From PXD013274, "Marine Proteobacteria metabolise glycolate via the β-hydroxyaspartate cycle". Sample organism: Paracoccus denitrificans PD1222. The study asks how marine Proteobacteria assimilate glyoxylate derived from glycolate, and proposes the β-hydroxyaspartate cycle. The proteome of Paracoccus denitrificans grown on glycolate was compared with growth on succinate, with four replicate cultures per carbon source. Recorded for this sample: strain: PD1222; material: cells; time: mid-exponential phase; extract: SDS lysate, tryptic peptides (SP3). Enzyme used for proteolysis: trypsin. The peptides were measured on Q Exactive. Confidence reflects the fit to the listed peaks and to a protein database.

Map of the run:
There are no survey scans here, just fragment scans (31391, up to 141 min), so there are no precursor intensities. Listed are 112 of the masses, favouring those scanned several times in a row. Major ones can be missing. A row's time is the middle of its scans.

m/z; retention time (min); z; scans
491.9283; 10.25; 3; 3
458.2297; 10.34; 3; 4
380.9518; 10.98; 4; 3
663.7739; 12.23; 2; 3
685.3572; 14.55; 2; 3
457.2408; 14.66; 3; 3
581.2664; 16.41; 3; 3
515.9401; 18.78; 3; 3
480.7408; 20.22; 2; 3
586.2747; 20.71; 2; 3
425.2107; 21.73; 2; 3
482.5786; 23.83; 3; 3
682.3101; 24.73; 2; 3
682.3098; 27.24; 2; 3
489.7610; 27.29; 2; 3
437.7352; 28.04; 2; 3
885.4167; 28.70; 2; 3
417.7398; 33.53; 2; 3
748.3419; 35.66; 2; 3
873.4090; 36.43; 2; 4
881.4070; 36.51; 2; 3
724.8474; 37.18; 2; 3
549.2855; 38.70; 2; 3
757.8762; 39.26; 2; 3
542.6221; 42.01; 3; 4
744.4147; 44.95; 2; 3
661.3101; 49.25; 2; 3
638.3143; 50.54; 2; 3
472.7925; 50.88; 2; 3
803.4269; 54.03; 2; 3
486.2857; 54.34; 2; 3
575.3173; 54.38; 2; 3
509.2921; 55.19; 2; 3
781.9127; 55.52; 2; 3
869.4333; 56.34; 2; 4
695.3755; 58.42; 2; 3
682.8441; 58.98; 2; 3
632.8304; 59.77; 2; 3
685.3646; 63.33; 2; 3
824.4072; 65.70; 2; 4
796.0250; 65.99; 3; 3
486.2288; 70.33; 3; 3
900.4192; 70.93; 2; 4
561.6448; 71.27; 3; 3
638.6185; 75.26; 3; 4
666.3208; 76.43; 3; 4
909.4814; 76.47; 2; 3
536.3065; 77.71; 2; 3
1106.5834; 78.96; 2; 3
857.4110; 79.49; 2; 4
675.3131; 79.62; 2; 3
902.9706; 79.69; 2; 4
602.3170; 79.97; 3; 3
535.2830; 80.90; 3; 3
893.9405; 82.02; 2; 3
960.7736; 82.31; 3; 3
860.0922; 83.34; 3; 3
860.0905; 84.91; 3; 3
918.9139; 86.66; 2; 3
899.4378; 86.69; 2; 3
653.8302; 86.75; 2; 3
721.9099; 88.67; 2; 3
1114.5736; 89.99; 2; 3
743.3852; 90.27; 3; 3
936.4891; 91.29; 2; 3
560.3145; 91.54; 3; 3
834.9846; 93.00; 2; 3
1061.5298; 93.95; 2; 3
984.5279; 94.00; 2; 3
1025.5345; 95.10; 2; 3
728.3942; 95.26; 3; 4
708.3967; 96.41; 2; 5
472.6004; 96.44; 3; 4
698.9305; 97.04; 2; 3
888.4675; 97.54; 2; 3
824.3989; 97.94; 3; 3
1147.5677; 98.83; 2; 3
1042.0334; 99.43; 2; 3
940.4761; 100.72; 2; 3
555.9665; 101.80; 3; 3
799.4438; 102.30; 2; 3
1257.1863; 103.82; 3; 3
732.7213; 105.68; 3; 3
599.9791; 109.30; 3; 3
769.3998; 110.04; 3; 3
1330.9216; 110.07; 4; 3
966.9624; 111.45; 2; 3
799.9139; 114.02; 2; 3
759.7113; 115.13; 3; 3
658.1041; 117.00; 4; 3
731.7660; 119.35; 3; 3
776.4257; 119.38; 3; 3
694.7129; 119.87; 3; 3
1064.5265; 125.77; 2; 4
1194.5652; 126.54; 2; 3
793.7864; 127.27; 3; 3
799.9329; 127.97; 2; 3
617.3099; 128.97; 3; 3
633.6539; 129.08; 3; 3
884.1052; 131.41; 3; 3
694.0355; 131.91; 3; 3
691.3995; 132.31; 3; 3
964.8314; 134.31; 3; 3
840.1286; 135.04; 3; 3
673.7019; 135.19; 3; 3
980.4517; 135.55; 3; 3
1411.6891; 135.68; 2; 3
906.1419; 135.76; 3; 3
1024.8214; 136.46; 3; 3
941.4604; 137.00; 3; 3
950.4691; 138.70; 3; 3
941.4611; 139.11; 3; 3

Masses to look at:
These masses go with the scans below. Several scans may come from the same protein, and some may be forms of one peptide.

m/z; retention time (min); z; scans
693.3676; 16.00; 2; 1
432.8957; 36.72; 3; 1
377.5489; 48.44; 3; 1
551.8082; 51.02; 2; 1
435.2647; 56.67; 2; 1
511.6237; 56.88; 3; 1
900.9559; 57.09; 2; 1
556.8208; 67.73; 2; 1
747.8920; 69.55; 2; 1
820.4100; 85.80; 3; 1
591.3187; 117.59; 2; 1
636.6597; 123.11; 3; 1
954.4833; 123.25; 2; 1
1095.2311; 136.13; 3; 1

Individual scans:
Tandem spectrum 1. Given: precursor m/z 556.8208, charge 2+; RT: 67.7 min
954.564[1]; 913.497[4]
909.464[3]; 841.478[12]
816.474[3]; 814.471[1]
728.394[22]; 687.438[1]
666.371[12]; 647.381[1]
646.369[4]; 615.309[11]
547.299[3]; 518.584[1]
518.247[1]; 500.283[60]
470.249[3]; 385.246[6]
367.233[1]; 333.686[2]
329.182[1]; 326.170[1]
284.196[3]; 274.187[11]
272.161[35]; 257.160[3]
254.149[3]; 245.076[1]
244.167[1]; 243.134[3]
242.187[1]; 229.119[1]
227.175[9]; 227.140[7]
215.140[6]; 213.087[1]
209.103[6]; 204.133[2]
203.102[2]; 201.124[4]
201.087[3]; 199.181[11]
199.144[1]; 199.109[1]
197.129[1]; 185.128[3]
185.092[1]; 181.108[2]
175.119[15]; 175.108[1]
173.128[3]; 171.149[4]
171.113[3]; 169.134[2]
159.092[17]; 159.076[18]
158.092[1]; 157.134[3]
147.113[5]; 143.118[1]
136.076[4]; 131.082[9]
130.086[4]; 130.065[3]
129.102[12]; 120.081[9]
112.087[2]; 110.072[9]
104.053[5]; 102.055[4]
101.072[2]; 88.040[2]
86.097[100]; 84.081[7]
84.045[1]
Call: SALLLDPEVR (99%)
Source protein: Outer membrane efflux protein (Pden_2411, A1B4Q5)
Peak identities:
- E-H2O immonium, 84.045
- L/I immonium, 86.097
- D immonium, 88.040
- E immonium, 102.055
- R-NH3 immonium, 112.087
- a2, 131.082
- int(AL-CO), 157.134
- y1-NH3, 158.092
- b2, 159.076
- y1, 175.119
- int(DP-CO), 185.092
- int(AL), 185.128
- int(LL-CO), 199.181
- int(LD-CO), 201.124
- int(DP), 213.087
- int(LL), 227.175
- int(LD), 229.119
- a3, 244.167
- b3-H2O, 254.149
- y2-NH3, 257.160
- b3, 272.161
- y2, 274.187
- int(LDP), 326.170
- b4-H2O, 367.233
- b4, 385.246
- y4, 500.283
- y5, 615.309
- y6, 728.394
- y7, 841.478
- y8, 954.564
Probable second peptide in the scan: HAPLAGVIGWPVAHSR, 3+, precursor 556.64. Ions: b2 209.103, y4 470.249, b6 547.299, b7 646.369, y6 666.371, b9 816.474, y8 909.464

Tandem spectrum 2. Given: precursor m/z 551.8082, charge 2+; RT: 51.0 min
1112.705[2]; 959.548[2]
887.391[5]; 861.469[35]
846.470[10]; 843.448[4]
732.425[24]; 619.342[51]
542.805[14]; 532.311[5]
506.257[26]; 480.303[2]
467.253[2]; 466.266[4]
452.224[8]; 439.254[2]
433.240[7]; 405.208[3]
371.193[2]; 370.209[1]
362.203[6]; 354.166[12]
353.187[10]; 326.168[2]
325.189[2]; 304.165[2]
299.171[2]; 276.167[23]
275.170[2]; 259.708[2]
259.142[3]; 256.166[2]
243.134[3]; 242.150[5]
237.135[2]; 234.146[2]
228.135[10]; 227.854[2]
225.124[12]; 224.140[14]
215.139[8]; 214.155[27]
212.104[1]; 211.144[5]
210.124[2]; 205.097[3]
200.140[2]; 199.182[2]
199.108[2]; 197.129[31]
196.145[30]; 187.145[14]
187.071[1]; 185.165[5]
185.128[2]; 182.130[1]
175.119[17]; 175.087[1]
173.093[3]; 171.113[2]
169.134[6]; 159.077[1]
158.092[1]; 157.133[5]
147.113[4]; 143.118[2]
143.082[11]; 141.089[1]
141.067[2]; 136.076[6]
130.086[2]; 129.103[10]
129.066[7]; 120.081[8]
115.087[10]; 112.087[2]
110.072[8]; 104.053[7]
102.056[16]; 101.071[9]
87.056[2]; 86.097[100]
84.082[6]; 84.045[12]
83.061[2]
Call: QIEILTETR (99%)
Source protein: Outer membrane efflux protein (Pden_2411, A1B4Q5)
Peak identities:
- E-H2O immonium, 84.045
- L/I immonium, 86.097
- a1, 101.071
- E immonium, 102.056
- R-NH3 immonium, 112.087
- y1-NH3, 158.092
- y1, 175.119
- int(LT-CO), 187.145
- int(LT-H2O), 197.129
- a2, 214.155
- int(LT), 215.139
- b2-H2O, 224.140
- b2-NH3, 225.124
- b2, 242.150
- int(IE), 243.134
- y2-NH3, 259.142
- y2, 276.167
- b3-NH3, 354.166
- b3, 371.193
- y3, 405.208
- b4-H2O, 466.266
- b4-NH3, 467.253
- y4, 506.257
- parent-H2O++, 542.805
- y5, 619.342
- y6, 732.425
- y7, 861.469
Probable second peptide in the scan: AALNLSVAGASK, 2+, precursor 551.32. Ions: b2 143.082, y1 147.113, y2 234.146, b3 256.166, y4 362.203, b4 370.209, y5 433.240, y6 532.311, y9 846.470, y10 959.548

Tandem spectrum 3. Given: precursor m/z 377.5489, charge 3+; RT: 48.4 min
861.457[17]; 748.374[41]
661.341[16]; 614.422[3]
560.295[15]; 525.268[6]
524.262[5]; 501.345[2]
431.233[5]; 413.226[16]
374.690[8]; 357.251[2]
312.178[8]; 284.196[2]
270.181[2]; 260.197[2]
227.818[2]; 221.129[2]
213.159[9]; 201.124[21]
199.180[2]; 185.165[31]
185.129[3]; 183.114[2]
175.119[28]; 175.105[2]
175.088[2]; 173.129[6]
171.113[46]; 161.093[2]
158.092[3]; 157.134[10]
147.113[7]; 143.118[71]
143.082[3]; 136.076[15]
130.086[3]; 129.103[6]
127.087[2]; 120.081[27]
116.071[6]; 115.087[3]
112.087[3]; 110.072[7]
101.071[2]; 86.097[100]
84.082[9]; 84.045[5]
Call: VAVLSTFTHR (99%)
Source protein: Periplasmic nitrate reductase (napA, A1BB88)
Peak identities:
- L/I immonium, 86.097
- H immonium, 110.072
- R-NH3 immonium, 112.087
- F immonium, 120.081
- a2, 143.118
- y1-NH3, 158.092
- b2, 171.113
- int(LS-CO), 173.129
- y1, 175.119
- int(LS-H2O), 183.114
- int(VL-CO), 185.165
- int(LS), 201.124
- int(VL), 213.159
- b3, 270.181
- int(AVL), 284.196
- y2, 312.178
- y6++, 374.690
- y3, 413.226
- y7++, 431.233
- y4, 560.295
- y5, 661.341
- y6, 748.374
- y7, 861.457

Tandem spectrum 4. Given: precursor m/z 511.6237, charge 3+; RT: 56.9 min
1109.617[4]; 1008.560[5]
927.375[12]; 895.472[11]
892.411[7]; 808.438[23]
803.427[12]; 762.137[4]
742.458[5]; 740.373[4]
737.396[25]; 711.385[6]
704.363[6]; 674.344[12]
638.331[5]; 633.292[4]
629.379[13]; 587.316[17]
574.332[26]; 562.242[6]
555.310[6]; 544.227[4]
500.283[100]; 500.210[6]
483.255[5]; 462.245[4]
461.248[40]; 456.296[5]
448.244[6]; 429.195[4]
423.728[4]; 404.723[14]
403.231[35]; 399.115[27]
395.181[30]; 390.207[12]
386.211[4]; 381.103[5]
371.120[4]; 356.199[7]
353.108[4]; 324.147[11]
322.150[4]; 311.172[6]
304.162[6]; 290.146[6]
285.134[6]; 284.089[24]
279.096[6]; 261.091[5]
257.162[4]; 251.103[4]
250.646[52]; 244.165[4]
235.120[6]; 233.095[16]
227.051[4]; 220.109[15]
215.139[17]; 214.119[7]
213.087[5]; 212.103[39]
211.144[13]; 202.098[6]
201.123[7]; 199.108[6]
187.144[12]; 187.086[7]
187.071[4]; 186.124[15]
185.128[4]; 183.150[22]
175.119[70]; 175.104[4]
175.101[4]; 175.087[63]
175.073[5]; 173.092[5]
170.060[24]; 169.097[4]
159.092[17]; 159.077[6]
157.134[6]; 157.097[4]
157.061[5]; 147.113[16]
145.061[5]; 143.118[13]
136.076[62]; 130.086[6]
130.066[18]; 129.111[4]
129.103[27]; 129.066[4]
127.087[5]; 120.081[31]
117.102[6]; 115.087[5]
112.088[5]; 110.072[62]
Call: LPNVTLSPHIAGASR (99%)
Source protein: D-isomer specific 2-hydroxyacid dehydrogenase, NAD-binding protein (Pden_4597, A1BAW6)
Peak identities:
- H immonium, 110.072
- R-NH3 immonium, 112.088
- y1, 175.119
- a2, 183.150
- b2, 211.144
- int(PNV), 311.172
- int(SPH), 322.150
- y7++, 356.199
- y4, 390.207
- y8++, 404.723
- y9++, 448.244
- y5, 461.248
- y11++, 555.310
- y6, 574.332
- y7, 711.385
- y8, 808.438
- y9, 895.472
- y10, 1008.560
- y11, 1109.617
Probable second peptide in the scan: AWHFGSDGSSPLDR, 3+, precursor 511.24. Ions: y2 290.146, b3 395.181, y3 403.231, y4 500.283, y5 587.316, y6 674.344

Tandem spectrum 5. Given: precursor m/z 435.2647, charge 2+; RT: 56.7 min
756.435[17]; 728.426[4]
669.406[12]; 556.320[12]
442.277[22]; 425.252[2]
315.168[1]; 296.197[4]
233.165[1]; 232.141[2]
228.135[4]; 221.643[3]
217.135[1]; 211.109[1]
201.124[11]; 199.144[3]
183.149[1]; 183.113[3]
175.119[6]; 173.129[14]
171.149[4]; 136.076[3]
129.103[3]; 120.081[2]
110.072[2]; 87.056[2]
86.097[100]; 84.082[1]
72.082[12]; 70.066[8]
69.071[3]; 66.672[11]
Call: ISLNPLGR (99%)
Source protein: Outer membrane efflux protein (Pden_2411, A1B4Q5)
Peak identities:
- P immonium, 70.066
- L/I immonium, 86.097
- N immonium, 87.056
- a2, 173.129
- y1, 175.119
- b2-H2O, 183.113
- b2, 201.124
- y4++, 221.643
- int(LN), 228.135
- y2, 232.141
- b3-H2O, 296.197
- int(SLN), 315.168
- y4-NH3, 425.252
- y4, 442.277
- y5, 556.320
- y6, 669.406
- y7, 756.435

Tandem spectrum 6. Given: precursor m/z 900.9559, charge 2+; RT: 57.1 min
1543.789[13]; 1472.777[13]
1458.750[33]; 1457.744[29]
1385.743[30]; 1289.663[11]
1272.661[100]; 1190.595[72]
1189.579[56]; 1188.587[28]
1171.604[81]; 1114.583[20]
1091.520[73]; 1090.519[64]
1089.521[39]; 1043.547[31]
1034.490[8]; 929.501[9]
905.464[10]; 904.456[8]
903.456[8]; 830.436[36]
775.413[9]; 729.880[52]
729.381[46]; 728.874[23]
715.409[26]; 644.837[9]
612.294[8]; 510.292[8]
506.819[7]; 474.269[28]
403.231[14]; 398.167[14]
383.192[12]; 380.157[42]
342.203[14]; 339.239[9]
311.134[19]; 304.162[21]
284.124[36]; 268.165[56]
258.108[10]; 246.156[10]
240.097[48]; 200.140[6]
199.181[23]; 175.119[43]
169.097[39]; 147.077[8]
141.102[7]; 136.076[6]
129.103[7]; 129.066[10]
Call: EQASLTGANVDQIAVER (99%)
Source protein: Outer membrane efflux protein (Pden_2411, A1B4Q5)
Peak identities:
- y1, 175.119
- b2-H2O, 240.097
- b2, 258.108
- y2, 304.162
- b3-H2O, 311.134
- b4-H2O, 398.167
- y3, 403.231
- y4, 474.269
- b6-H2O, 612.294
- y6, 715.409
- y7, 830.436
- y8, 929.501
- y9, 1043.547
- y10, 1114.583
- y11, 1171.604
- y12, 1272.661
- y13, 1385.743
- y14, 1472.777
- y15, 1543.789

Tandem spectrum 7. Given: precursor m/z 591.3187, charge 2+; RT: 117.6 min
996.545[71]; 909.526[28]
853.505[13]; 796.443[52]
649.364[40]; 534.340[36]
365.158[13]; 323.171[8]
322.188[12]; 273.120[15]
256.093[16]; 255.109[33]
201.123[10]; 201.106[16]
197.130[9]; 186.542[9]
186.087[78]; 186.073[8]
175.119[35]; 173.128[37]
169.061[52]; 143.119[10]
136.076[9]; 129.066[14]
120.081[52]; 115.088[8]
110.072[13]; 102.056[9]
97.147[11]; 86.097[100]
Call: GQSLFDVLFR (99%)
Source protein: Periplasmic nitrate reductase (napA, A1BB88)
Peak identities:
- L/I immonium, 86.097
- F immonium, 120.081
- b2-NH3, 169.061
- int(SL-CO), 173.128
- y1, 175.119
- b2, 186.087
- int(SL), 201.123
- b3-H2O, 255.109
- b3-NH3, 256.093
- b3, 273.120
- y2, 322.188
- y4, 534.340
- y5, 649.364
- y6, 796.443
- y7, 909.526
- y8, 996.545

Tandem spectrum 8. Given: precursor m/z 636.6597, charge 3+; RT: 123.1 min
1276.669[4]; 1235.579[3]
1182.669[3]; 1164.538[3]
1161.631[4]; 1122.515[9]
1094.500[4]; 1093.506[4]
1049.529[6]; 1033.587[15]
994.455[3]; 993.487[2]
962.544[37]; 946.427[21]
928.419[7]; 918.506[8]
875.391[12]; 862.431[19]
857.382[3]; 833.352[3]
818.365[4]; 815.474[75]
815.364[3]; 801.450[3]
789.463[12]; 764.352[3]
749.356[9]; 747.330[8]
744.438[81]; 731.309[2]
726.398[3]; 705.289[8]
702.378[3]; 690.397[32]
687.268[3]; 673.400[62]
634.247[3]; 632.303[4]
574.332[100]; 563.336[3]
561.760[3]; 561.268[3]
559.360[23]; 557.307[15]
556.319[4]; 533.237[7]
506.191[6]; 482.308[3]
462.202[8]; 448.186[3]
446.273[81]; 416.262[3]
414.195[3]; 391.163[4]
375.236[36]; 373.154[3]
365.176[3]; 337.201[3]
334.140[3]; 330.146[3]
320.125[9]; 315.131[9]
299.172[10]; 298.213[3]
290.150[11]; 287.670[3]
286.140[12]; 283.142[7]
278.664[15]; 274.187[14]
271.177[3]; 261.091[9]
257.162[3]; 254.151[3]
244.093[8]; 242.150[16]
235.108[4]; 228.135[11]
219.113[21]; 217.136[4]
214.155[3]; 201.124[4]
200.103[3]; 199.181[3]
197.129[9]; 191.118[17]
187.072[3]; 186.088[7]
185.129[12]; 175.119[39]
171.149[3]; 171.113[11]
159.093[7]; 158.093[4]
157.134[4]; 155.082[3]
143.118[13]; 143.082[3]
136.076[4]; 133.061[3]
Call: GAIGDFADQAFAAVQATVR (99%)
Source protein: Uncharacterized protein (Pden_3581, A1B805)
Peak identities:
- int(AA), 143.082
- int(IG-CO), 143.118
- int(AI-CO), 157.134
- y1-NH3, 158.093
- int(IG), 171.113
- y1, 175.119
- int(AI), 185.129
- int(AD), 187.072
- int(FA-CO), 191.118
- int(QA), 200.103
- int(TV), 201.124
- a3, 214.155
- int(FA), 219.113
- int(VQ), 228.135
- b3, 242.150
- int(DQ), 244.093
- y2-NH3, 257.162
- a4, 271.177
- y2, 274.187
- y5-H2O++, 278.664
- int(IGD), 286.140
- y5++, 287.670
- int(AFA), 290.150
- b4, 299.172
- int(ADQ), 315.131
- int(GDF), 320.125
- int(DFA), 334.140
- y6++, 337.201
- y3, 375.236
- int(GDFA), 391.163
- b5, 414.195
- y4, 446.273
- int(FADQ), 462.202
- y5-H2O, 556.319
- y5-NH3, 557.307
- b6, 561.268
- y5, 574.332
- b7, 632.303
- y6, 673.400
- y7, 744.438
- b8, 747.330
- y8, 815.474
- b9-H2O, 857.382
- b9, 875.391
- b10-H2O, 928.419
- b10, 946.427
- y9, 962.544
- y10, 1033.587
- b11, 1093.506
- b11 iso1, 1094.500
- y11, 1161.631
- b12, 1164.538
- b13, 1235.579
- y12, 1276.669

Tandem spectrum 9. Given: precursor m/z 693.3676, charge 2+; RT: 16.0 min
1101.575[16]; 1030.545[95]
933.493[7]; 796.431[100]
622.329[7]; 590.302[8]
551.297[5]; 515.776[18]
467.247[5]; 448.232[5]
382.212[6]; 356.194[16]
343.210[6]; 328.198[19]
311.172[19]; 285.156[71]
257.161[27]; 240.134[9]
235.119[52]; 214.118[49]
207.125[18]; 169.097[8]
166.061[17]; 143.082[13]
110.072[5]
Call: AAAAAPHPVQEAPR (90%)
Peak identities:
- H immonium, 110.072
- b2, 143.082
- int(AP), 169.097
- int(PH-CO), 207.125
- b3, 214.118
- int(PH), 235.119
- int(AAP), 240.134
- a4, 257.161
- b4, 285.156
- int(AAAP), 311.172
- a5, 328.198
- y3, 343.210
- b5, 356.194
- y8++, 467.247
- y9++, 515.776
- y10++, 551.297
- b7, 590.302
- y12++, 622.329
- y7, 796.431
- y8, 933.493
- y9, 1030.545
- y10, 1101.575

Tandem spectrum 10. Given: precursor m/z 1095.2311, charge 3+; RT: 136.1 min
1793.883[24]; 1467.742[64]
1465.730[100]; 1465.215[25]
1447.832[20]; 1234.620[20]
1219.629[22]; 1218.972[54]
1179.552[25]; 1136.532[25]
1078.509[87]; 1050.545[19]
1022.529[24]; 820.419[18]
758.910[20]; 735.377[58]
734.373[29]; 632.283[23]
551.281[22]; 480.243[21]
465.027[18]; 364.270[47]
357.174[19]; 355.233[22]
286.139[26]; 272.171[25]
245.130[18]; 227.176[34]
Call: LLQPFGC(cam)GILIYDPFKELTPEETAAGFEK (90%)
Source protein: D-isomer specific 2-hydroxyacid dehydrogenase, NAD-binding protein (Pden_4597, A1BAW6)
Peak identities:
- b2, 227.176
- b3, 355.233
- y4, 480.243
- y5, 551.281
- int(PFGC(cam)GI), 632.283
- y10, 1078.509
- y11, 1179.552
- y22++, 1234.620
- y26++, 1465.215
- y16, 1793.883

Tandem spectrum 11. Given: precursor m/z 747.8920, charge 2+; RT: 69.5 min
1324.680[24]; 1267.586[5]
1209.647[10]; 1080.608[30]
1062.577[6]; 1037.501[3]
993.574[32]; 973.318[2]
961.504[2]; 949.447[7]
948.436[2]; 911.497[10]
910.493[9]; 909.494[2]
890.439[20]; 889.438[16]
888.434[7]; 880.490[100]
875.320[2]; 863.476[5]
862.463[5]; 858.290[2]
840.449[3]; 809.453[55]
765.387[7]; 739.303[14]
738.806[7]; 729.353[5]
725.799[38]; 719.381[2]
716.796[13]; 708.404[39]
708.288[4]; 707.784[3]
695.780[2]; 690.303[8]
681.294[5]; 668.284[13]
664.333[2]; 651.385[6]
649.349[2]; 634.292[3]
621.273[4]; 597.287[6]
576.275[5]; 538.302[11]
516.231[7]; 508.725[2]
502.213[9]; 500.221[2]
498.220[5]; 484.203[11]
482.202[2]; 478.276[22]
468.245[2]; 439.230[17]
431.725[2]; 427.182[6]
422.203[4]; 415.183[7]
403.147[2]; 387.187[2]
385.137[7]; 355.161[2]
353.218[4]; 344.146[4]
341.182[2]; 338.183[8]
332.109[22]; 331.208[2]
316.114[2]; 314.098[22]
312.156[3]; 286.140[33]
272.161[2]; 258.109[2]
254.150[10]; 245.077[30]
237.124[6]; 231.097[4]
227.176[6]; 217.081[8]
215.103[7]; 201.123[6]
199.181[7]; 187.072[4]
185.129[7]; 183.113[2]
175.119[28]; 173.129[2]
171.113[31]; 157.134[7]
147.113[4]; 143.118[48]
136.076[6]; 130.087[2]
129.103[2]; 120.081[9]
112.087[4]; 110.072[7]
Call: AVDESIATGLVTYR (99%)
Source protein: Outer membrane efflux protein (Pden_2411, A1B4Q5)
Peak identities:
- R-NH3 immonium, 112.087
- Y immonium, 136.076
- a2, 143.118
- int(IA-CO), 157.134
- b2, 171.113
- int(SI-CO), 173.129
- y1, 175.119
- int(SI-H2O), 183.113
- int(IA), 185.129
- int(SI), 201.123
- int(VD), 215.103
- int(ES), 217.081
- int(DE), 245.077
- int(SIA-H2O), 254.150
- int(SIA), 272.161
- b3, 286.140
- int(DES-H2O), 314.098
- int(DES), 332.109
- y2, 338.183
- int(VDE), 344.146
- a4, 387.187
- b4, 415.183
- y3-NH3, 422.203
- y3, 439.230
- b5-H2O, 484.203
- b5, 502.213
- y4, 538.302
- b6-H2O, 597.287
- y5, 651.385
- y6, 708.404
- y7, 809.453
- y8, 880.490
- y9, 993.574
- y10, 1080.608
- y11, 1209.647
- y12, 1324.680

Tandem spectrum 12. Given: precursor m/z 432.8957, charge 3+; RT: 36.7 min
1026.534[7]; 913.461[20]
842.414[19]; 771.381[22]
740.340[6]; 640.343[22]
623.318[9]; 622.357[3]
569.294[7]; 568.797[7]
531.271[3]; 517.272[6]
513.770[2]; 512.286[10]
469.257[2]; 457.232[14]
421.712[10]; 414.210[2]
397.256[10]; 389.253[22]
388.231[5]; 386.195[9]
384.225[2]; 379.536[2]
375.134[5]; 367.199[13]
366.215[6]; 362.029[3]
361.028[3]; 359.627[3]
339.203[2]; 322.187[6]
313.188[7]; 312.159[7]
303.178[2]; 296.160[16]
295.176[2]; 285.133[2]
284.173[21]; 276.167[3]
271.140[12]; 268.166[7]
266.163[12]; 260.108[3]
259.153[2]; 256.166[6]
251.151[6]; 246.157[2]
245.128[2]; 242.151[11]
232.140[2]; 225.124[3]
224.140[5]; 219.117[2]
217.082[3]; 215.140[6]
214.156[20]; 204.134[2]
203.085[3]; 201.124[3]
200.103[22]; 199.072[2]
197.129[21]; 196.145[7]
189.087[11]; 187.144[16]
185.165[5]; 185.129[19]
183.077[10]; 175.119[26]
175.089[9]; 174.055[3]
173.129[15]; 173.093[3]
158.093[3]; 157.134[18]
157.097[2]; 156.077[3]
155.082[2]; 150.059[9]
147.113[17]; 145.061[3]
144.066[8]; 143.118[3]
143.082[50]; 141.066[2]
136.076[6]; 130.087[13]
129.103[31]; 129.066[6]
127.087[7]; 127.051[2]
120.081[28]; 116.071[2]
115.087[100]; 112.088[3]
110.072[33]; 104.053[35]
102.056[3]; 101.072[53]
Call: AAQLAAMQDLHK (99%)
Source protein: Outer membrane efflux protein (Pden_2411, A1B4Q5)
Peak identities:
- Q immonium, 101.072
- M immonium, 104.053
- H immonium, 110.072
- a2, 115.087
- y1-H2O, 129.103
- y1-NH3, 130.087
- b2, 143.082
- y1, 147.113
- int(LA-CO), 157.134
- int(AM-CO), 175.089
- int(LA), 185.129
- int(AQ), 200.103
- int(AM), 203.085
- int(QL-CO), 214.156
- int(QL), 242.151
- int(LH), 251.151
- int(LAA), 256.166
- int(MQ), 260.108
- y2-H2O, 266.163
- b3, 271.140
- y2, 284.173
- y5-NH3++, 312.159
- int(AQL), 313.188
- b4-H2O, 366.215
- b4-NH3, 367.199
- int(MQD), 375.134
- b4, 384.225
- y6++, 386.195
- y3, 397.256
- y7++, 421.712
- y8++, 457.232
- y4, 512.286
- y9++, 513.770
- y10-H2O++, 568.797
- y10-NH3++, 569.294
- y5-NH3, 623.318
- y5, 640.343
- y6, 771.381
- y7, 842.414
- y8, 913.461
- y9, 1026.534

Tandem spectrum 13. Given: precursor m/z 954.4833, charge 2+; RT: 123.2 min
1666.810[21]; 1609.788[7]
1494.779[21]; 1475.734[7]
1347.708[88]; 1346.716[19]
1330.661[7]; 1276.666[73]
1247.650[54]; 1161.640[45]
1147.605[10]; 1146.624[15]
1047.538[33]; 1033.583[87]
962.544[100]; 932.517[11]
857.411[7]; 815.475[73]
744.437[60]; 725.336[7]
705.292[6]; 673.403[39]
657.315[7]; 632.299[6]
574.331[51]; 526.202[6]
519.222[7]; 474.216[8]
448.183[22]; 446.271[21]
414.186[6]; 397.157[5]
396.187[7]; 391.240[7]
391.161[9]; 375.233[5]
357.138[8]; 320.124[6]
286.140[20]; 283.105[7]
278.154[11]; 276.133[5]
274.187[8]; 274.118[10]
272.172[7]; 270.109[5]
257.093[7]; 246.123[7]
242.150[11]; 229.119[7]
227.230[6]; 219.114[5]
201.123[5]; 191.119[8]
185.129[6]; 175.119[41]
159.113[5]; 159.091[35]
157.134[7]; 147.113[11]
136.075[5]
Same neutral mass as scan 8, at another charge and at about the same time. Recurring here: that scan's y5, y6, y7, y8, y9, y10, y11 and y12.
Call: GAIGDFADQAFAAVQATVR (99%)
Source protein: Uncharacterized protein (Pden_3581, A1B805)
Peak identities:
- int(AI-CO), 157.134
- y1, 175.119
- int(AI), 185.129
- int(FA-CO), 191.119
- int(TV), 201.123
- int(FA), 219.114
- b3, 242.150
- y2, 274.187
- int(IGD), 286.140
- int(GDF), 320.124
- y3, 375.233
- int(GDFA), 391.161
- b5-H2O, 396.187
- y4, 446.271
- y5, 574.331
- b7, 632.299
- y6, 673.403
- y7, 744.437
- y8, 815.475
- y9, 962.544
- y10, 1033.583
- y11, 1161.640
- y12, 1276.666
- y13-NH3, 1330.661
- y13, 1347.708
- y14, 1494.779
- y15, 1609.788
- y16, 1666.810
Probable second peptide in the scan: WSGTEVTVDGEELLIMK, 2+, precursor 953.98. Ions: y1 147.113, b2 274.118, y2 278.154, y3 391.240, y8 932.517, y9 1047.538, y11 1247.650, y12 1346.716

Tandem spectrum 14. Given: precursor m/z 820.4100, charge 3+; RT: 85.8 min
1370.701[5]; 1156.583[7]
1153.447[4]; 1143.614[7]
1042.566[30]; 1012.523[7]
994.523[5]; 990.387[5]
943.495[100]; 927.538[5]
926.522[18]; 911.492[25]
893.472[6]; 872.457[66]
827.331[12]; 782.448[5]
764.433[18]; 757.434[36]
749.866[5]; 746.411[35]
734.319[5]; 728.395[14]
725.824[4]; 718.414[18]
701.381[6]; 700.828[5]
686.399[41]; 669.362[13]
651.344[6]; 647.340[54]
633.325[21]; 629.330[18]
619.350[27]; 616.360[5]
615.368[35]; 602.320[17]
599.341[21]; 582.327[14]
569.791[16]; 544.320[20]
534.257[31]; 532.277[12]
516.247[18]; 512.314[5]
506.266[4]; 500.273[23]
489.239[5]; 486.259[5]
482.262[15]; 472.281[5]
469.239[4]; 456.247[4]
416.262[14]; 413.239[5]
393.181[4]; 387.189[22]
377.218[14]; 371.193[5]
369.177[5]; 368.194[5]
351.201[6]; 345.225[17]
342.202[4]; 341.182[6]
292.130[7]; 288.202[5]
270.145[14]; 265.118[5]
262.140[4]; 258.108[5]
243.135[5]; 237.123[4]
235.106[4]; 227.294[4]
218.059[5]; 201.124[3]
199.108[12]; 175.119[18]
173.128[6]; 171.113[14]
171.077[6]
Call: TPAAQLSIETC(cam)GSTVADAAAQAGLR (99%)
Source protein: Uncharacterized protein (Pden_3581, A1B805)
Peak identities:
- a2, 171.113
- int(LS-CO), 173.128
- y1, 175.119
- b2, 199.108
- int(LS), 201.124
- int(C(cam)G), 218.059
- int(IE), 243.135
- int(ADA), 258.108
- b3, 270.145
- y2, 288.202
- b4, 341.182
- y3, 345.225
- int(PAAQ), 368.194
- int(TVAD), 387.189
- y4, 416.262
- b5, 469.239
- y5, 544.320
- b6, 582.327
- b7-H2O, 651.344
- b7, 669.362
- y7, 686.399
- y8, 757.434
- b8-H2O, 764.433
- b8, 782.448
- y9, 872.457
- b9-H2O, 893.472
- b9, 911.492
- y10, 943.495
- b10-H2O, 994.523
- b10, 1012.523
- y11, 1042.566
- y12, 1143.614

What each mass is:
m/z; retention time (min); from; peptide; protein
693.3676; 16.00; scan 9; AAAAAPHPVQEAPR; -
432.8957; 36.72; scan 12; AAQLAAMQDLHK; Outer membrane efflux protein (A1B4Q5)
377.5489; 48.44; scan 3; VAVLSTFTHR; napA
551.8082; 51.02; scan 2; QIEILTETR; Outer membrane efflux protein (A1B4Q5)
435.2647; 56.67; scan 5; ISLNPLGR; Outer membrane efflux protein (A1B4Q5)
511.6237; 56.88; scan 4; LPNVTLSPHIAGASR; D-isomer specific 2-hydroxyacid dehydrogenase, NAD-binding protein (A1BAW6)
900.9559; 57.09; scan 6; EQASLTGANVDQIAVER; Outer membrane efflux protein (A1B4Q5)
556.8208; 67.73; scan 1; SALLLDPEVR; Outer membrane efflux protein (A1B4Q5)
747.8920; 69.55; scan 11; AVDESIATGLVTYR; Outer membrane efflux protein (A1B4Q5)
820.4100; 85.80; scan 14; TPAAQLSIETC(cam)GSTVADAAAQAGLR; Uncharacterized protein (A1B805)
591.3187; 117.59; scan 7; GQSLFDVLFR; napA
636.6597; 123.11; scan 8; GAIGDFADQAFAAVQATVR; Uncharacterized protein (A1B805)
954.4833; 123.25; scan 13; GAIGDFADQAFAAVQATVR; Uncharacterized protein (A1B805)
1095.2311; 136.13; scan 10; LLQPFGC(cam)GILIYDPFKELTPEETAAGFEK; D-isomer specific 2-hydroxyacid dehydrogenase, NAD-binding protein (A1BAW6)

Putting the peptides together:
- Scans 1, 2, 5, 6, 11 and 12: 6 peptides of Outer membrane efflux protein (Pden_2411, A1B4Q5). These scans cover residues 73-99, 159-172, 185-196, 294-301 and 376-384 of its 458 residues.
- Scans 3 and 7: 2 peptides of Periplasmic nitrate reductase (napA, A1BB88). These scans cover residues 241-250 and 591-600 of its 831 residues.
- Scans 4 and 10: 2 peptides of D-isomer specific 2-hydroxyacid dehydrogenase, NAD-binding protein (Pden_4597, A1BAW6). These scans cover residues 192-220 and 306-320 of its 348 residues.
- Scans 8, 13 and 14: 2 peptides of Uncharacterized protein (Pden_3581, A1B805). These scans cover residues 36-60 and 108-126 of its 126 residues.